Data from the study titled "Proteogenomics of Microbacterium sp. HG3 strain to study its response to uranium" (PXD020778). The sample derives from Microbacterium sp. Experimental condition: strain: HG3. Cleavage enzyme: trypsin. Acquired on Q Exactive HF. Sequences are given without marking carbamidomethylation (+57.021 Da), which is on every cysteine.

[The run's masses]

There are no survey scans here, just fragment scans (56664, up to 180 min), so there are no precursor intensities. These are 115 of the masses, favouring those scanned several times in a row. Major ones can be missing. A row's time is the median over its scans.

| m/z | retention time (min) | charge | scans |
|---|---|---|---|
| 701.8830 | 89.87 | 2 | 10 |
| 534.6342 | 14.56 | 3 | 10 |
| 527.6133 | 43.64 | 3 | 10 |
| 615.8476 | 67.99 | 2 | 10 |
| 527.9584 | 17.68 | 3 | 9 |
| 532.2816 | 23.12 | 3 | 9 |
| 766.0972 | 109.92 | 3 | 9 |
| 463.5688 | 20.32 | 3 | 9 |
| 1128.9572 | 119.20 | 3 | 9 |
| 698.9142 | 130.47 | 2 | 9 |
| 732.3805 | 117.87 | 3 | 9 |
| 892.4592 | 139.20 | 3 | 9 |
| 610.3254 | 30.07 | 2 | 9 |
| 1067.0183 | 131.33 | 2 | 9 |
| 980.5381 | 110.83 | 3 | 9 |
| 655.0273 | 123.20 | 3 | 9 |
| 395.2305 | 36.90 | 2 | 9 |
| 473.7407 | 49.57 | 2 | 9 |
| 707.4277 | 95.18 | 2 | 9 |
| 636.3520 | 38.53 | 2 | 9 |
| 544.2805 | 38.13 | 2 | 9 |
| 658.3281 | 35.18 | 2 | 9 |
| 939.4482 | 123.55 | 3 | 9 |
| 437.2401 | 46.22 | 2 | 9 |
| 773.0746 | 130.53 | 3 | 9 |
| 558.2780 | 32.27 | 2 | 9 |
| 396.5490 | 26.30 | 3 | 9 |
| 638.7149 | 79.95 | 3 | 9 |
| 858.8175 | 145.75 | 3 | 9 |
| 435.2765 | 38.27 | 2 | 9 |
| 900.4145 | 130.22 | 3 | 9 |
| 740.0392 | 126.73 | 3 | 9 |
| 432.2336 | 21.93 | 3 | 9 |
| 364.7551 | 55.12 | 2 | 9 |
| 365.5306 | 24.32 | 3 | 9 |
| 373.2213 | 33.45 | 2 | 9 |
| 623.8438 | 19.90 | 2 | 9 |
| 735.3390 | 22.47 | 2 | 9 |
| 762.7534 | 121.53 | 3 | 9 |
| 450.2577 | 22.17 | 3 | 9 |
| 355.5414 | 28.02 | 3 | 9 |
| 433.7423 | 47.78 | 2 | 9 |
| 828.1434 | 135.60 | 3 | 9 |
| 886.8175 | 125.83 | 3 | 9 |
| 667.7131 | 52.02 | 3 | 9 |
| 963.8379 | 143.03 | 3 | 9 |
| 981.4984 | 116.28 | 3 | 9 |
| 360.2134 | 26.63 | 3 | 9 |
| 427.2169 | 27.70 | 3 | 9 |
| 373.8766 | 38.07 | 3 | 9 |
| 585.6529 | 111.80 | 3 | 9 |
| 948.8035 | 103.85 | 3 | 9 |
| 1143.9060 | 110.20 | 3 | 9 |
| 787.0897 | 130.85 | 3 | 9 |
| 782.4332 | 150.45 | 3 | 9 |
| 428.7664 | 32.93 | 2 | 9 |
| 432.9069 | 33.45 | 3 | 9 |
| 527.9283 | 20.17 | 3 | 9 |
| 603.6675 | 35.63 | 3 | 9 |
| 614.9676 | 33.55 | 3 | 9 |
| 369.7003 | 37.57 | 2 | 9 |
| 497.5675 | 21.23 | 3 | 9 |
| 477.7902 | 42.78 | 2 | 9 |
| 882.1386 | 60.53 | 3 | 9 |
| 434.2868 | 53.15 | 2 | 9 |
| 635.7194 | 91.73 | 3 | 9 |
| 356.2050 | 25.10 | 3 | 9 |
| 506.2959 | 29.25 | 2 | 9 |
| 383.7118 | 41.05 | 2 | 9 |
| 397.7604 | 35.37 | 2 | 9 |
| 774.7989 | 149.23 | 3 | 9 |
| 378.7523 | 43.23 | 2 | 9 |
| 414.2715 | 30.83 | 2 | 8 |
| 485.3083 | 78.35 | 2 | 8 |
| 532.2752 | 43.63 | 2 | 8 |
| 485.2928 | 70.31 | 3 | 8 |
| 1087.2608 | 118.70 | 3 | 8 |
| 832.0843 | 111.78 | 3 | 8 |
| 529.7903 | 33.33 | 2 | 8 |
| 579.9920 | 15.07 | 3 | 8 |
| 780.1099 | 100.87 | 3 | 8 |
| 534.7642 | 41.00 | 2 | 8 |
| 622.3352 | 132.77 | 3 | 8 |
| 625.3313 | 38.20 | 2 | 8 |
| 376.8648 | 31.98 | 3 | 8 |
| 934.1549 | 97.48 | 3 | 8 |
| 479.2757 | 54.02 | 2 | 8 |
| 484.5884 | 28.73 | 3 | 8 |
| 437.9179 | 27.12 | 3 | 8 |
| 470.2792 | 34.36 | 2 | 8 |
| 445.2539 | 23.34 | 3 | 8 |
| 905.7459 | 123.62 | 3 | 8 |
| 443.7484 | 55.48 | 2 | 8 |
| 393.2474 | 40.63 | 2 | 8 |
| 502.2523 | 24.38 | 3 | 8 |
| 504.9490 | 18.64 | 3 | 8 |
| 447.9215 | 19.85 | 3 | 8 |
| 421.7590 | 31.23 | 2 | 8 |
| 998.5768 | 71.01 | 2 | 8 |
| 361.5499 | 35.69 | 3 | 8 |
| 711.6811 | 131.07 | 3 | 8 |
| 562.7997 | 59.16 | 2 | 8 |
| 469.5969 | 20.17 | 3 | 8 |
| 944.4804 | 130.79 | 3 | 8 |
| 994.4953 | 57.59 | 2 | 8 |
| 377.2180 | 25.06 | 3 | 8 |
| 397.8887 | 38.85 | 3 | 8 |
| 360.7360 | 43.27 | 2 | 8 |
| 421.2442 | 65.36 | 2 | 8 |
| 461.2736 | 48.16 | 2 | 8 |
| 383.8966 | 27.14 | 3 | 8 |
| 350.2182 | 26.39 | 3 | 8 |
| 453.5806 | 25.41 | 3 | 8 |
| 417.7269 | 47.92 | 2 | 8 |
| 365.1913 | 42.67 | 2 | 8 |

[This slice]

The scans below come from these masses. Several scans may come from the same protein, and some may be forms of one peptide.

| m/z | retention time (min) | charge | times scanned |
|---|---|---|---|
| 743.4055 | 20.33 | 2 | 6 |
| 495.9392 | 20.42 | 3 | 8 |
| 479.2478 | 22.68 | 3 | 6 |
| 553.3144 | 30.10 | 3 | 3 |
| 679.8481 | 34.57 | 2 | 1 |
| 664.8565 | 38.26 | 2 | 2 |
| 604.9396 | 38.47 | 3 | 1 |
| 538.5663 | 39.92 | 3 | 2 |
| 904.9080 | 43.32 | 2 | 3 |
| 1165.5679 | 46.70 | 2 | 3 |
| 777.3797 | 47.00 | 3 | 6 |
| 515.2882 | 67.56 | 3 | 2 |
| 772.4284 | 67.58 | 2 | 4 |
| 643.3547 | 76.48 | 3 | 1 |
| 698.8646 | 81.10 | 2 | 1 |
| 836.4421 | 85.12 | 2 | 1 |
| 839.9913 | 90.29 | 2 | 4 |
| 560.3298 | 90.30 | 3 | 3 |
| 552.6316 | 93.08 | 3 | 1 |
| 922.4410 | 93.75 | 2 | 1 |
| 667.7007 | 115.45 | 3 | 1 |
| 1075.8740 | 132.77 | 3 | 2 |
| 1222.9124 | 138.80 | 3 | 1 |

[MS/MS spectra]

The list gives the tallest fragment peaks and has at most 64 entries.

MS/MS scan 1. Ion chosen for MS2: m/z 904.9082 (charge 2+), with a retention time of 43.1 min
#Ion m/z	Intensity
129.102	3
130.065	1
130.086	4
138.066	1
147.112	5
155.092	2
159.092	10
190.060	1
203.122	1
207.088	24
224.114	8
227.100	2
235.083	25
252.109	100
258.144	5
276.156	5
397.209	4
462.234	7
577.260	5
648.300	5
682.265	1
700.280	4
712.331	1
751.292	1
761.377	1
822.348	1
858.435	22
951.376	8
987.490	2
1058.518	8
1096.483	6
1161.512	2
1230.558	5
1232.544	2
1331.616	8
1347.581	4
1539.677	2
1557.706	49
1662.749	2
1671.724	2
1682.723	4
Shortlist:
#1 HNPETGDAEPLADWEK, 0.99
Peaks accounted for: y1-H2O (129.10), y1-NH3 (130.09), y1 (147.11), immonium W (159.09), a2 (224.11), internal-PE (227.10), b2-NH3 (235.08), b2 (252.11), y2-H2O (258.14), y2 (276.16), internal-PLAD (397.21), y3 (462.23), y4 (577.26), y5 (648.30), internal-PLADWE (712.33), b7 (751.29), y6 (761.38), b8 (822.35), y7 (858.44), b9 (951.38), y8 (987.49), y9 (1058.52), b11 (1161.51), y11 (1230.56), b12 (1232.54), y12 (1331.62), b13 (1347.58), y14-H2O (1539.68), y14 (1557.71), y15 (1671.72)

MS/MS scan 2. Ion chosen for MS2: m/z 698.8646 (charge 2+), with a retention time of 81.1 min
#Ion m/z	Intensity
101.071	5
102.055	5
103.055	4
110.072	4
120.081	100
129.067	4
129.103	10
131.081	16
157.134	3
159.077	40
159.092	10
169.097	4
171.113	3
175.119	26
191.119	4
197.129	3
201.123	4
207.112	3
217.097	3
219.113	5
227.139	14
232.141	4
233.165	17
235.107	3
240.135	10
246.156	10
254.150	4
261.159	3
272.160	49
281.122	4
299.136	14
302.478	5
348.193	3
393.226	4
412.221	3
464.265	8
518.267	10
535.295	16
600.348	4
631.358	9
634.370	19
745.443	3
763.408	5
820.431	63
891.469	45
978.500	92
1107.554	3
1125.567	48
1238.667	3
Shortlist:
#1 SALFSAGEVAAFAR, 0.99
Peaks accounted for: internal-AG-CO (101.07), immonium E (102.06), immonium F (120.08), internal-AG (129.07), a2 (131.08), b2 (159.08), internal-VA (171.11), y1 (175.12), internal-AF-CO (191.12), internal-FS-CO (207.11), internal-FS-H2O (217.10), internal-AF (219.11), internal-LF-CO (233.17), internal-FS (235.11), y2 (246.16), b3-H2O (254.15), internal-LF (261.16), b3 (272.16), internal-LFS (348.19), y3 (393.23), y4 (464.27), y5-NH3 (518.27), y5 (535.30), y6 (634.37), y7 (763.41), y8 (820.43), y9 (891.47), y10 (978.50), y11-H2O (1107.55), y11 (1125.57), y12 (1238.67)

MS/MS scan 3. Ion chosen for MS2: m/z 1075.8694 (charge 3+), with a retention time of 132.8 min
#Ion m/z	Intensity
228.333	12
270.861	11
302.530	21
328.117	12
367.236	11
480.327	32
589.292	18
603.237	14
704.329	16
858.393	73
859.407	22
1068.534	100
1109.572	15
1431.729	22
Shortlist:
#1 LGIPVIGILDTNADPDDFQYPIPGN[Deamidated]DDAIR, 0.60
Peaks accounted for: internal-DPD (328.12), internal-GIPV (367.24), b5 (480.33), y5 (589.29), y6 (704.33), y8 (858.39), y10 (1068.53)

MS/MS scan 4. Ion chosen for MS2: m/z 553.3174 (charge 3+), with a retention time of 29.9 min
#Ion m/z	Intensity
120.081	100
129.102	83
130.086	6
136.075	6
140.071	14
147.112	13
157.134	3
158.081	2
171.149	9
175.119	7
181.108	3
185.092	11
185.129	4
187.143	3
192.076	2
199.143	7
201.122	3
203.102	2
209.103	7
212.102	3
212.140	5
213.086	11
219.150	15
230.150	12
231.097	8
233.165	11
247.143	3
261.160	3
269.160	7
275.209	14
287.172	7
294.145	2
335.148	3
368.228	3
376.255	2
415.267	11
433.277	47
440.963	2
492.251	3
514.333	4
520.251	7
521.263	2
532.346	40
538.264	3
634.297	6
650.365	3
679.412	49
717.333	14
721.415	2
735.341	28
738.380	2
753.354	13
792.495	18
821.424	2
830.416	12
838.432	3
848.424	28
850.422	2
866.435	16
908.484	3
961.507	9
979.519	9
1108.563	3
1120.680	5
Shortlist:
#1 ETVAHGGTILFVGTKK, 0.90
Peaks accounted for: immonium F (120.08), y1-H2O (129.10), y1-NH3 (130.09), y1 (147.11), internal-AH-CO (181.11), internal-TV (201.12), a2 (203.10), internal-AH (209.10), internal-TK-H2O (212.14), b2-H2O (213.09), internal-FV-CO (219.15), internal-TK (230.15), b2 (231.10), internal-LF-CO (233.17), internal-FV (247.14), internal-LF (261.16), internal-GTK-H2O (269.16), y2 (275.21), internal-GTK (287.17), y3 (376.26), y4-H2O (415.27), y4 (433.28), y5-H2O (514.33), b5-H2O (520.25), y5 (532.35), b5 (538.26), b7-H2O (634.30), y6 (679.41), b8-H2O (735.34), b8 (753.35), y7 (792.50), b9-H2O (848.42), b9 (866.44), b10-H2O (961.51), b10 (979.52), y11 (1120.68)

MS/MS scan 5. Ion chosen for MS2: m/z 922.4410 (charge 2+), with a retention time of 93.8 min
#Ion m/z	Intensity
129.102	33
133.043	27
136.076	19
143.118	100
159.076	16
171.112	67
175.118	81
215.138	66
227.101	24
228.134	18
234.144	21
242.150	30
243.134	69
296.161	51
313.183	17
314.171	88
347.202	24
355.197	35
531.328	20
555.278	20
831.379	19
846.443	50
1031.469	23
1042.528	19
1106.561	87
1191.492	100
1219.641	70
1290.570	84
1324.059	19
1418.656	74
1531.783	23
Shortlist: not identified
Some peaks fit a peptide that may have been co-isolated: ELALQVCEAFESYASK, charge 2, m/z 922.94; its peaks: y2 (234.14), b2 (243.13), b3 (314.17), y5 (555.28), y9 (1031.47), y10 (1191.49), y11 (1290.57)

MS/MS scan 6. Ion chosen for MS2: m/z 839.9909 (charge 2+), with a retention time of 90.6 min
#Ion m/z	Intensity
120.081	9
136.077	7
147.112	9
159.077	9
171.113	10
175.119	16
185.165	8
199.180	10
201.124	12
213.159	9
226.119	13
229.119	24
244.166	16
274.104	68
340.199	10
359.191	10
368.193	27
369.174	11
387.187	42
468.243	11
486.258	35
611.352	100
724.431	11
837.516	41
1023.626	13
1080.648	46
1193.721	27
Shortlist:
#1 SADLVIGSVLIPGAAAPK, 0.99
Peaks accounted for: y1 (147.11), b2 (159.08), internal-IG (171.11), internal-LV-CO (185.17), internal-DL-CO (201.12), internal-LV (213.16), internal-PGA (226.12), internal-DL (229.12), y2 (244.17), b3 (274.10), a4 (359.19), internal-PGAAA (368.19), b4-H2O (369.17), b4 (387.19), b5-H2O (468.24), b5 (486.26), y7 (611.35), y8 (724.43), y9 (837.52), y11 (1023.63), y12 (1080.65), y13 (1193.72)

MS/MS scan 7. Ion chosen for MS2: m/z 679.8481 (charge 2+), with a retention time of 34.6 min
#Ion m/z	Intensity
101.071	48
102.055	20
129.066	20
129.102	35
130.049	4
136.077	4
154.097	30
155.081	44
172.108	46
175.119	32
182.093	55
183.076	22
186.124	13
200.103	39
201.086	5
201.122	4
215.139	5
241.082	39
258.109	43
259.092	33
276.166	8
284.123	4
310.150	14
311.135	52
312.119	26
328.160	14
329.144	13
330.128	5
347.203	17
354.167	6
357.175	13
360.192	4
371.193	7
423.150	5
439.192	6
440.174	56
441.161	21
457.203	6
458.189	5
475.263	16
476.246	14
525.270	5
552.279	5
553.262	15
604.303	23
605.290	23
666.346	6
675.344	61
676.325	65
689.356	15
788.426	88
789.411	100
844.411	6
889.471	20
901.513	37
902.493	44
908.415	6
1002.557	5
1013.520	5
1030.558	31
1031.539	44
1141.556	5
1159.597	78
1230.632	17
Shortlist:
#1 QAQEILAEQ[Deamidated]ATR, 0.90
Peaks accounted for: a1 (101.07), immonium E (102.06), a2 (172.11), y1 (175.12), b2-H2O (182.09), b2-NH3 (183.08), b2 (200.10), internal-AE (201.09), internal-EQ[Deamidated]-H2O (241.08), internal-QE (258.11), internal-EQ[Deamidated] (259.09), y2 (276.17), b3-H2O (310.15), b3-NH3 (311.14), internal-AEQ[Deamidated]-H2O (312.12), b3 (328.16), internal-AQE (329.14), internal-AEQ[Deamidated] (330.13), y3 (347.20), internal-QEI (371.19), b4-H2O (439.19), b4-NH3 (440.17), b4 (457.20), y4 (476.25), b5-H2O (552.28), b5-NH3 (553.26), y5 (605.29), b6-NH3 (666.35), y6 (676.33), y7 (789.41), y8 (902.49), y9-H2O (1013.52), y9 (1031.54), y10 (1159.60), y11 (1230.63)

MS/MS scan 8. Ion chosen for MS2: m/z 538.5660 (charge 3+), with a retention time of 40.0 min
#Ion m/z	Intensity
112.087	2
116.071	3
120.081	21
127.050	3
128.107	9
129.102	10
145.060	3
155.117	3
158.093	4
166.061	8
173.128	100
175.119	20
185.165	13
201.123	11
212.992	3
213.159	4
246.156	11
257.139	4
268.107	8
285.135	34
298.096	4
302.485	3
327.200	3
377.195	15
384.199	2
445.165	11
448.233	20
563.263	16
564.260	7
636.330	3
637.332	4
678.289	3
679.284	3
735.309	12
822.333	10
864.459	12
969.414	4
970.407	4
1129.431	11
Shortlist:
#1 TVFHCFSGDDAMAR, 0.98
Peaks accounted for: immonium R-NH3 (112.09), immonium F (120.08), internal-SG-H2O (127.05), internal-SG (145.06), y1-NH3 (158.09), a2 (173.13), y1 (175.12), b2 (201.12), y2 (246.16), internal-FH-CO (257.14), internal-FH (285.14), internal-HC (298.10), y3 (377.20), internal-VFH (384.20), internal-FHC (445.17), y4 (448.23), y5 (563.26), y6 (678.29), y7 (735.31), y8 (822.33), y9 (969.41), y10 (1129.43)

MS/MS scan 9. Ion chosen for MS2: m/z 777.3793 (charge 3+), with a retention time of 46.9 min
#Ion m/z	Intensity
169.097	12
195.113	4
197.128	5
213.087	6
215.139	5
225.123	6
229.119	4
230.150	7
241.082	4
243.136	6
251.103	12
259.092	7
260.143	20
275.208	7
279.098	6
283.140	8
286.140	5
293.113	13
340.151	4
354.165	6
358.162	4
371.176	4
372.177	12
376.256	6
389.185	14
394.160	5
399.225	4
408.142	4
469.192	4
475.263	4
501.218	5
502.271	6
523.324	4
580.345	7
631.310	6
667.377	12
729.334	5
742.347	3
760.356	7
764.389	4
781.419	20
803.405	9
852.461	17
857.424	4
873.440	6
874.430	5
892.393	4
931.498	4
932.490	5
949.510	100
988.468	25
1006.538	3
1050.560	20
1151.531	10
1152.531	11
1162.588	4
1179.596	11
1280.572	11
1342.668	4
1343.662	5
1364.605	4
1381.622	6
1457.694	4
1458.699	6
Shortlist:
#1 MKELEELDYETPANSGFTKK, 0.99
Peaks accounted for: internal-PA (169.10), internal-EL-CO (215.14), internal-EL-H2O (225.12), internal-LD (229.12), internal-TK (230.15), internal-EE-H2O (241.08), internal-EL (243.14), internal-DY-CO (251.10), internal-EE (259.09), b2 (260.14), y2 (275.21), internal-DY (279.10), internal-PAN (283.14), internal-YE (293.11), internal-ELD-H2O (340.15), internal-ELE-H2O (354.17), internal-ELD (358.16), b3-H2O (371.18), internal-ELE (372.18), y3 (376.26), b3 (389.19), internal-YET (394.16), internal-DYE (408.14), y9 2+ (475.26), internal-ELEE (501.22), b4 (502.27), y4 (523.32), y5 (580.35), b5 (631.31), y6 (667.38), b6-H2O (742.35), b6 (760.36), y7-NH3 (764.39), y7 (781.42), y8 (852.46), b7 (873.44), y9-H2O (931.50), y9-NH3 (932.49), y9 (949.51), b8 (988.47), y10 (1050.56), b9 (1151.53), b9 13C (1152.53), y11-NH3 (1162.59), y11 (1179.60), b10 (1280.57), y12 (1342.67), y12 13C (1343.66), b11-NH3 (1364.61), b11 (1381.62), y13 (1457.69), y13 13C (1458.70)

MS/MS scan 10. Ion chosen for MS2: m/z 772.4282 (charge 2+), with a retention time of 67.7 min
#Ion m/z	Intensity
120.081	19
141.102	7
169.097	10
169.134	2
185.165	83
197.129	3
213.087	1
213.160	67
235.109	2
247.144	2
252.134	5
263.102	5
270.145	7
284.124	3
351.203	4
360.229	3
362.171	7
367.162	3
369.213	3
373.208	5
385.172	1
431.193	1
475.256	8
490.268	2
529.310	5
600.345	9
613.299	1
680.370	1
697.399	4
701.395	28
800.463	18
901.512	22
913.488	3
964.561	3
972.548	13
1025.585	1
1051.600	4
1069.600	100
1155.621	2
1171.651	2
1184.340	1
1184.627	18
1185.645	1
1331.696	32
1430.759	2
Shortlist:
#1 IVFDPATVTARPVAS, 0.99
Peaks accounted for: immonium F (120.08), internal-PA-CO (141.10), internal-PA (169.10), internal-PV-CO (169.13), a2 (185.17), internal-PV (197.13), internal-DP (213.09), b2 (213.16), internal-FD-CO (235.11), internal-VF (247.14), internal-PAT-H2O (252.13), internal-FD (263.10), internal-PAT (270.15), internal-DPA (284.12), y7 2+ (351.20), b3 (360.23), internal-VFD (362.17), internal-PATV (369.21), y4 (373.21), internal-DPAT (385.17), internal-FDPA (431.19), b4 (475.26), y5 (529.31), y6 (600.35), y7 (701.40), y8 (800.46), y9 (901.51), y10 (972.55), y11-H2O (1051.60), y11 (1069.60), b11 (1171.65), y12 (1184.63), y13 (1331.70), y14 (1430.76)

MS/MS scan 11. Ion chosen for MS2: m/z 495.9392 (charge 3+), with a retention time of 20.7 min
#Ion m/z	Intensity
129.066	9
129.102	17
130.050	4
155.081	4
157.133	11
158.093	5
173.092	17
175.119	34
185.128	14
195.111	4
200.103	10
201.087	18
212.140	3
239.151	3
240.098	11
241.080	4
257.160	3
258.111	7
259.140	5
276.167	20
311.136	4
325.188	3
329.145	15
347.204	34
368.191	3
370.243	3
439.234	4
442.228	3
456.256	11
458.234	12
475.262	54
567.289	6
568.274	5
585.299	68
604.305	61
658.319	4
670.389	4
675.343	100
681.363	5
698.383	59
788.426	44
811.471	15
Relative to scan 7, the neutral mass is about 127.11 Da heavier. Recurring here: scan 7's y1, y2 and y3.
Shortlist:
#1 KQAQEILAEQATR, 0.99
Peaks accounted for: internal-AT-H2O (155.08), internal-LA-CO (157.13), y1-NH3 (158.09), internal-AT (173.09), y1 (175.12), internal-LA (185.13), internal-QA (200.10), internal-AE (201.09), b2-H2O (239.15), internal-QE-H2O (240.10), b2 (257.16), internal-QE (258.11), y2-NH3 (259.14), y2 (276.17), internal-AQE-H2O (311.14), internal-AQE (329.15), y3 (347.20), b4-NH3 (439.23), internal-AQEI (442.23), b4 (456.26), y4-NH3 (458.23), y4 (475.26), b5-H2O (567.29), b5-NH3 (568.27), b5 (585.30), y5 (604.31), y6-NH3 (658.32), a6 (670.39), y6 (675.34), b6-NH3 (681.36), b6 (698.38), y7 (788.43), b7 (811.47)

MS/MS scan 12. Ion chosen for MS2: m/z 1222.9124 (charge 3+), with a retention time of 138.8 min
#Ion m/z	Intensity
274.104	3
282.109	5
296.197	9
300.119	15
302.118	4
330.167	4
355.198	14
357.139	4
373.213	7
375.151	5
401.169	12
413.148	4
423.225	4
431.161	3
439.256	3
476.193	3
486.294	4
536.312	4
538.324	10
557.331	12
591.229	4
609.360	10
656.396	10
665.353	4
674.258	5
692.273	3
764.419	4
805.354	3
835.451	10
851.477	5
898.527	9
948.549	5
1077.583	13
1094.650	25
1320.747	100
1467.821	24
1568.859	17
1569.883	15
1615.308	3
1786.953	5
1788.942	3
Shortlist: unassigned

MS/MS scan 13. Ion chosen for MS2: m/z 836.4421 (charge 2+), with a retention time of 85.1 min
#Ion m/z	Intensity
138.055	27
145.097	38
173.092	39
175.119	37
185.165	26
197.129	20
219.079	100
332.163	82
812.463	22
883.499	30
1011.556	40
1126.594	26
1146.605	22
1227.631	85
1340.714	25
Shortlist:
#1 AM[Oxidation]LLTDGAAAIAGDLPR, 0.99
Peaks accounted for: y1 (175.12), b2 (219.08), b3 (332.16), y8 (812.46), y9 (883.50), y11 (1011.56), y12 (1126.59), y13 (1227.63), y14 (1340.71)

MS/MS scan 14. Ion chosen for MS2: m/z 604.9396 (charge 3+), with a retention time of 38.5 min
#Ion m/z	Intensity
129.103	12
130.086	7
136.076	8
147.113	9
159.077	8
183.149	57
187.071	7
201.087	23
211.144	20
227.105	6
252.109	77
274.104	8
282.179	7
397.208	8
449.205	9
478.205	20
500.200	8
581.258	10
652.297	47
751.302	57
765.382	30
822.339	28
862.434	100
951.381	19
Relative to scan 1, the neutral mass is about 4.00 Da heavier. Recurring here: scan 1's b2, b7, b8, b9 and y1. Shifted by that mass: that scan's y4 to 581.26, y5 to 652.30, y6 to 765.38, y7 to 862.43.
Shortlist:
#1 HNPETGDAEPLADW[Trp->Kynurenin]EK, 0.85
Peaks accounted for: y1-H2O (129.10), y1-NH3 (130.09), y1 (147.11), internal-TG (159.08), internal-PL-CO (183.15), internal-DA (187.07), internal-AE (201.09), internal-PL (211.14), internal-PE (227.11), b2 (252.11), internal-TGD (274.10), internal-PLAD (397.21), y3-NH3 (449.21), b4 (478.21), internal-PETGD (500.20), y4 (581.26), y5 (652.30), b7 (751.30), y6 (765.38), b8 (822.34), y7 (862.43), b9 (951.38)

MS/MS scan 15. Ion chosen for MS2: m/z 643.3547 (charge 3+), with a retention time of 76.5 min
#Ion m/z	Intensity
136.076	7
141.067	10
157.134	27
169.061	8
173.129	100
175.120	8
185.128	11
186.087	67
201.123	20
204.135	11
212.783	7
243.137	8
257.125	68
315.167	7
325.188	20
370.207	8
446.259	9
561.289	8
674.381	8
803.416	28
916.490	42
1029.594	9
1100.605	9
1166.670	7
Shortlist: no reliable match
Some peaks fit a peptide that may have been co-isolated: ANALLELDIEGK, charge 2, m/z 643.36; its peaks: b2 (186.09), y2 (204.14), b3 (257.13), b4 (370.21), y4 (446.26), y5 (561.29), y7 (803.42)

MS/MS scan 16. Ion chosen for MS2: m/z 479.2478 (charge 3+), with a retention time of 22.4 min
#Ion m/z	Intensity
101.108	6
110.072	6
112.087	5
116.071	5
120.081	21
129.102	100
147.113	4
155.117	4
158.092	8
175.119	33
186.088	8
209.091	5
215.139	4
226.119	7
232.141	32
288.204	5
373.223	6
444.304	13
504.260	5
Shortlist:
#1 KNADFDVSDRIR, 0.90
Peaks accounted for: a1 (101.11), immonium R-NH3 (112.09), immonium F (120.08), y1-NH3 (158.09), y1 (175.12), b2-NH3 (226.12), y2 (288.20), y6 2+ (373.22), y3 (444.30)

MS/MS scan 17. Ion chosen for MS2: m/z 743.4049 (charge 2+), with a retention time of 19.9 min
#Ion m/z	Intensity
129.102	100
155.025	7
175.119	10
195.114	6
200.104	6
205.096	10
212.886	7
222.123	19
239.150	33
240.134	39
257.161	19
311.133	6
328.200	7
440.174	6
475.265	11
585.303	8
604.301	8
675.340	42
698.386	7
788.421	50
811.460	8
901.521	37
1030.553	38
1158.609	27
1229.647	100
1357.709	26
The same neutral mass as scan 11, at another charge. Shared peaks include that scan's b5, b6, b7, y1, y4, y5, y6 and y7.
Shortlist:
#1 KQAQEILAEQATR, 0.99
Peaks accounted for: y1 (175.12), internal-QA (200.10), b2-H2O (239.15), b2-NH3 (240.13), b2 (257.16), b3 (328.20), y4 (475.27), b5 (585.30), y5 (604.30), y6 (675.34), b6 (698.39), y7 (788.42), b7 (811.46), y8 (901.52), y9 (1030.55), y10 (1158.61), y11 (1229.65), y12 (1357.71)

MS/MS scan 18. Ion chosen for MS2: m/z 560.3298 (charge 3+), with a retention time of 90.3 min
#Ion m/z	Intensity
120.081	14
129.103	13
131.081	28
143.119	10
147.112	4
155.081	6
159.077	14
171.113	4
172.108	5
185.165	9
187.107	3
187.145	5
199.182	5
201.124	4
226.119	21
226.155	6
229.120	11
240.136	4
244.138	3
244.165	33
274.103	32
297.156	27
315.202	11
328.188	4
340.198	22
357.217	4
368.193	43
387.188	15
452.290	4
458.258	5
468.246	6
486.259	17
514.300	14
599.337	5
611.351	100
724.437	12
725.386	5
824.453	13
The same neutral mass as scan 6, in a different charge state and at about the same time. The peaks in common include scan 6's b2, b3, b4, b5, y1, y2, y7 and y8.
Shortlist:
#1 SADLVIGSVLIPGAAAPK, 0.99
Peaks accounted for: y1-H2O (129.10), a2 (131.08), internal-IG-CO (143.12), y1 (147.11), internal-PG (155.08), b2 (159.08), internal-IG (171.11), internal-SV (187.11), internal-DL-CO (201.12), internal-PGA (226.12), y2-H2O (226.16), internal-DL (229.12), internal-AAP (240.14), y2 (244.17), b3 (274.10), internal-PGAA (297.16), y3 (315.20), internal-DLV (328.19), internal-PGAAA (368.19), b4 (387.19), a5 (458.26), b5-H2O (468.25), b5 (486.26), y6 (514.30), b6 (599.34), y7 (611.35), y8 (724.44), b8-H2O (725.39), b9-H2O (824.45)

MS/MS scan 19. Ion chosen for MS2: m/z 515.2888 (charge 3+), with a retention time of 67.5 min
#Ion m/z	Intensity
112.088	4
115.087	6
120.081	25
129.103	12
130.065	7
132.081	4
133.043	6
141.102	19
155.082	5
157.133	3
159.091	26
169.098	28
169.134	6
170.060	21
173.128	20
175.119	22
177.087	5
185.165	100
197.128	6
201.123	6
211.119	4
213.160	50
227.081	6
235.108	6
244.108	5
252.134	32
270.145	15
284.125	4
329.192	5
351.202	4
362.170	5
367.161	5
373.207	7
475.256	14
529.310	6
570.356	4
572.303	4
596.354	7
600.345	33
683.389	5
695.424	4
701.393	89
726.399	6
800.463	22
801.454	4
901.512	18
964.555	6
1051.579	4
Same neutral mass as scan 10, at another charge and at about the same time. The peaks in common include that scan's b4, y4, y5, y6, y7, y7 2+, y8 and y9.
Shortlist:
#1 IVFDPATVTARPVAS, 0.99
Peaks accounted for: immonium R-NH3 (112.09), immonium F (120.08), internal-PA-CO (141.10), internal-PA (169.10), internal-PV-CO (169.13), internal-TV-CO (173.13), y2 (177.09), a2 (185.17), internal-PV (197.13), internal-TV (201.12), b2 (213.16), internal-PAT-H2O (252.13), internal-PAT (270.15), internal-DPA (284.13), internal-TAR (329.19), y7 2+ (351.20), internal-VFD (362.17), y4 (373.21), b4 (475.26), y5 (529.31), b5 (572.30), y6 (600.35), y7-H2O (683.39), y7 (701.39), y8 (800.46), y9 (901.51)

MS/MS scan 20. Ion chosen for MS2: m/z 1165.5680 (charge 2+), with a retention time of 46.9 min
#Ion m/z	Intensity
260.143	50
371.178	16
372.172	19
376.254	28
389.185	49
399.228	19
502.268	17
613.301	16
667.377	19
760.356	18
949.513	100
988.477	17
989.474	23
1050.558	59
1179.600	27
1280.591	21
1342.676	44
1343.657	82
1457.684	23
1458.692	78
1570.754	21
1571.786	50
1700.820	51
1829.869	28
The same neutral mass as scan 9, at another charge and at about the same time. The peaks in common include scan 9's b8, y3, y6, y9, y10, y11, y12 and y13.
Shortlist:
#1 MKELEELDYETPANSGFTKK, 0.99
Peaks accounted for: b2 (260.14), b3-H2O (371.18), y3 (376.25), b3 (389.19), b4 (502.27), b5-H2O (613.30), y6 (667.38), b6 (760.36), y9 (949.51), b8 (988.48), y10 (1050.56), y11 (1179.60), y12 (1342.68), y13 (1457.68), y14 (1570.75)

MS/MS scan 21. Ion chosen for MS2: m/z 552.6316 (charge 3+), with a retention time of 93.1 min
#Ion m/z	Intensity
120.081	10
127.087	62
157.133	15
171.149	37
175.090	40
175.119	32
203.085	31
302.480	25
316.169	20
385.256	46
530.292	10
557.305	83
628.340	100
Relative to scan 13, this peptide measures about 16.00 Da lighter. The peaks in common include scan 13's y1. Moved by the same mass: scan 13's b2 to 203.09, b3 to 316.17.
Shortlist:
#1 AMLLTDGAAAIAGDLPR, 0.90
Peaks accounted for: a2 (175.09), y1 (175.12), b2 (203.09), b3 (316.17), y3 (385.26), y5 (557.31), y6 (628.34)

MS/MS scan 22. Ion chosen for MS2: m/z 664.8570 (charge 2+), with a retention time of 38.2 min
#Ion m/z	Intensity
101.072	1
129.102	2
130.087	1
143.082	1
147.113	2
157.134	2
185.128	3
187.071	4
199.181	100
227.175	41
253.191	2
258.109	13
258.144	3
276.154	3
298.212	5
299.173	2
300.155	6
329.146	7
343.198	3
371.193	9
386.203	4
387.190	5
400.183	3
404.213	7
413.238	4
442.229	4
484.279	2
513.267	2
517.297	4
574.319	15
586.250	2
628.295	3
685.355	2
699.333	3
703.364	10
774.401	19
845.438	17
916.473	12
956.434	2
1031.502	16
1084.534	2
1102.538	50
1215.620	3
Shortlist:
#1 IIADAAAEGLQQ[Deamidated]K, 0.98
Peaks accounted for: immonium Q (101.07), y1-H2O (129.10), y1-NH3 (130.09), internal-AA (143.08), y1 (147.11), internal-IA-CO (157.13), internal-IA (185.13), internal-AD (187.07), a2 (199.18), b2 (227.18), internal-QQ[Deamidated] (258.11), y2-H2O (258.14), y2 (276.15), b3 (298.21), internal-GLQ (299.17), internal-IAD (300.16), internal-ADAA (329.15), internal-LQQ[Deamidated] (371.19), y3-H2O (386.20), y3-NH3 (387.19), y3 (404.21), b4 (413.24), b5 (484.28), y4 (517.30), y5 (574.32), y6-H2O (685.36), y6 (703.36), y7 (774.40), y8 (845.44), y9 (916.47), y10 (1031.50), y11-H2O (1084.53), y11 (1102.54), y12 (1215.62)

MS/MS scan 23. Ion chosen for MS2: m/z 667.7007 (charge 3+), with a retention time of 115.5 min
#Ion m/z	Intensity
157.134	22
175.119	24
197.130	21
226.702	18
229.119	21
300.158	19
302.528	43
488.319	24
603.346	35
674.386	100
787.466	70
Shortlist:
#1 AAVETLTALDTQLADLVTR, 0.90
Peaks accounted for: y1 (175.12), internal-VE (229.12), internal-AVE (300.16), y4 (488.32), y5 (603.35), y6 (674.39), y7 (787.47)

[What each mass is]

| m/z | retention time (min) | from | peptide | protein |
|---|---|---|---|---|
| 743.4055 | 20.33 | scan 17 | KQAQEILAEQATR | rpsB |
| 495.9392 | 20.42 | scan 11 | KQAQEILAEQATR | rpsB |
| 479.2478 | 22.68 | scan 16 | KNADFDVSDRIR | - |
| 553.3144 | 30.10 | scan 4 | ETVAHGGTILFVGTKK | rpsB |
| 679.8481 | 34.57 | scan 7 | QAQEILAEQ[Deamidated]ATR | rpsB |
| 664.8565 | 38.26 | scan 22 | IIADAAAEGLQQ[Deamidated]K | rpsB |
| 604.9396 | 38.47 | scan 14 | HNPETGDAEPLADW[Trp->Kynurenin]EK | rpsB |
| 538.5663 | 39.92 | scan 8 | TVFHCFSGDDAMAR | TatD family hydrolase (A0AAJ5SHN1) |
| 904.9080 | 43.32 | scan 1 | HNPETGDAEPLADWEK | rpsB |
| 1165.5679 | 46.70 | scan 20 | MKELEELDYETPANSGFTKK | rpsB |
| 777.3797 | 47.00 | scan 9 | MKELEELDYETPANSGFTKK | rpsB |
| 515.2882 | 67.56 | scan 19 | IVFDPATVTARPVAS | - |
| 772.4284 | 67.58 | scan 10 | IVFDPATVTARPVAS | - |
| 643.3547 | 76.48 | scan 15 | unknown | - |
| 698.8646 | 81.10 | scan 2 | SALFSAGEVAAFAR | - |
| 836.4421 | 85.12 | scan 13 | AM[Oxidation]LLTDGAAAIAGDLPR | - |
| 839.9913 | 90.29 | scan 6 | SADLVIGSVLIPGAAAPK | - |
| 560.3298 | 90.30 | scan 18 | SADLVIGSVLIPGAAAPK | - |
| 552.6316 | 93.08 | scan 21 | AMLLTDGAAAIAGDLPR | - |
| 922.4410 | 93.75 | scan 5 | unknown | - |
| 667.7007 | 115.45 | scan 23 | AAVETLTALDTQLADLVTR | - |
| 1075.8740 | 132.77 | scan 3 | LGIPVIGILDTNADPDDFQYPIPGN[Deamidated]DDAIR (uncertain) | rpsB, if the peptide is right |
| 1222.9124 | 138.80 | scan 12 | unknown | - |

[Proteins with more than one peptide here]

- Scans 1, 4, 7, 9, 11, 14, 17, 20 and 22: 6 peptides of 30S ribosomal protein S2 (rpsB, A0ACD4B1K3, Microbacterium maritypicum). These scans cover residues 59-86, 114-133 and 217-245 of its 316 residues. Scan 3 may belong here too.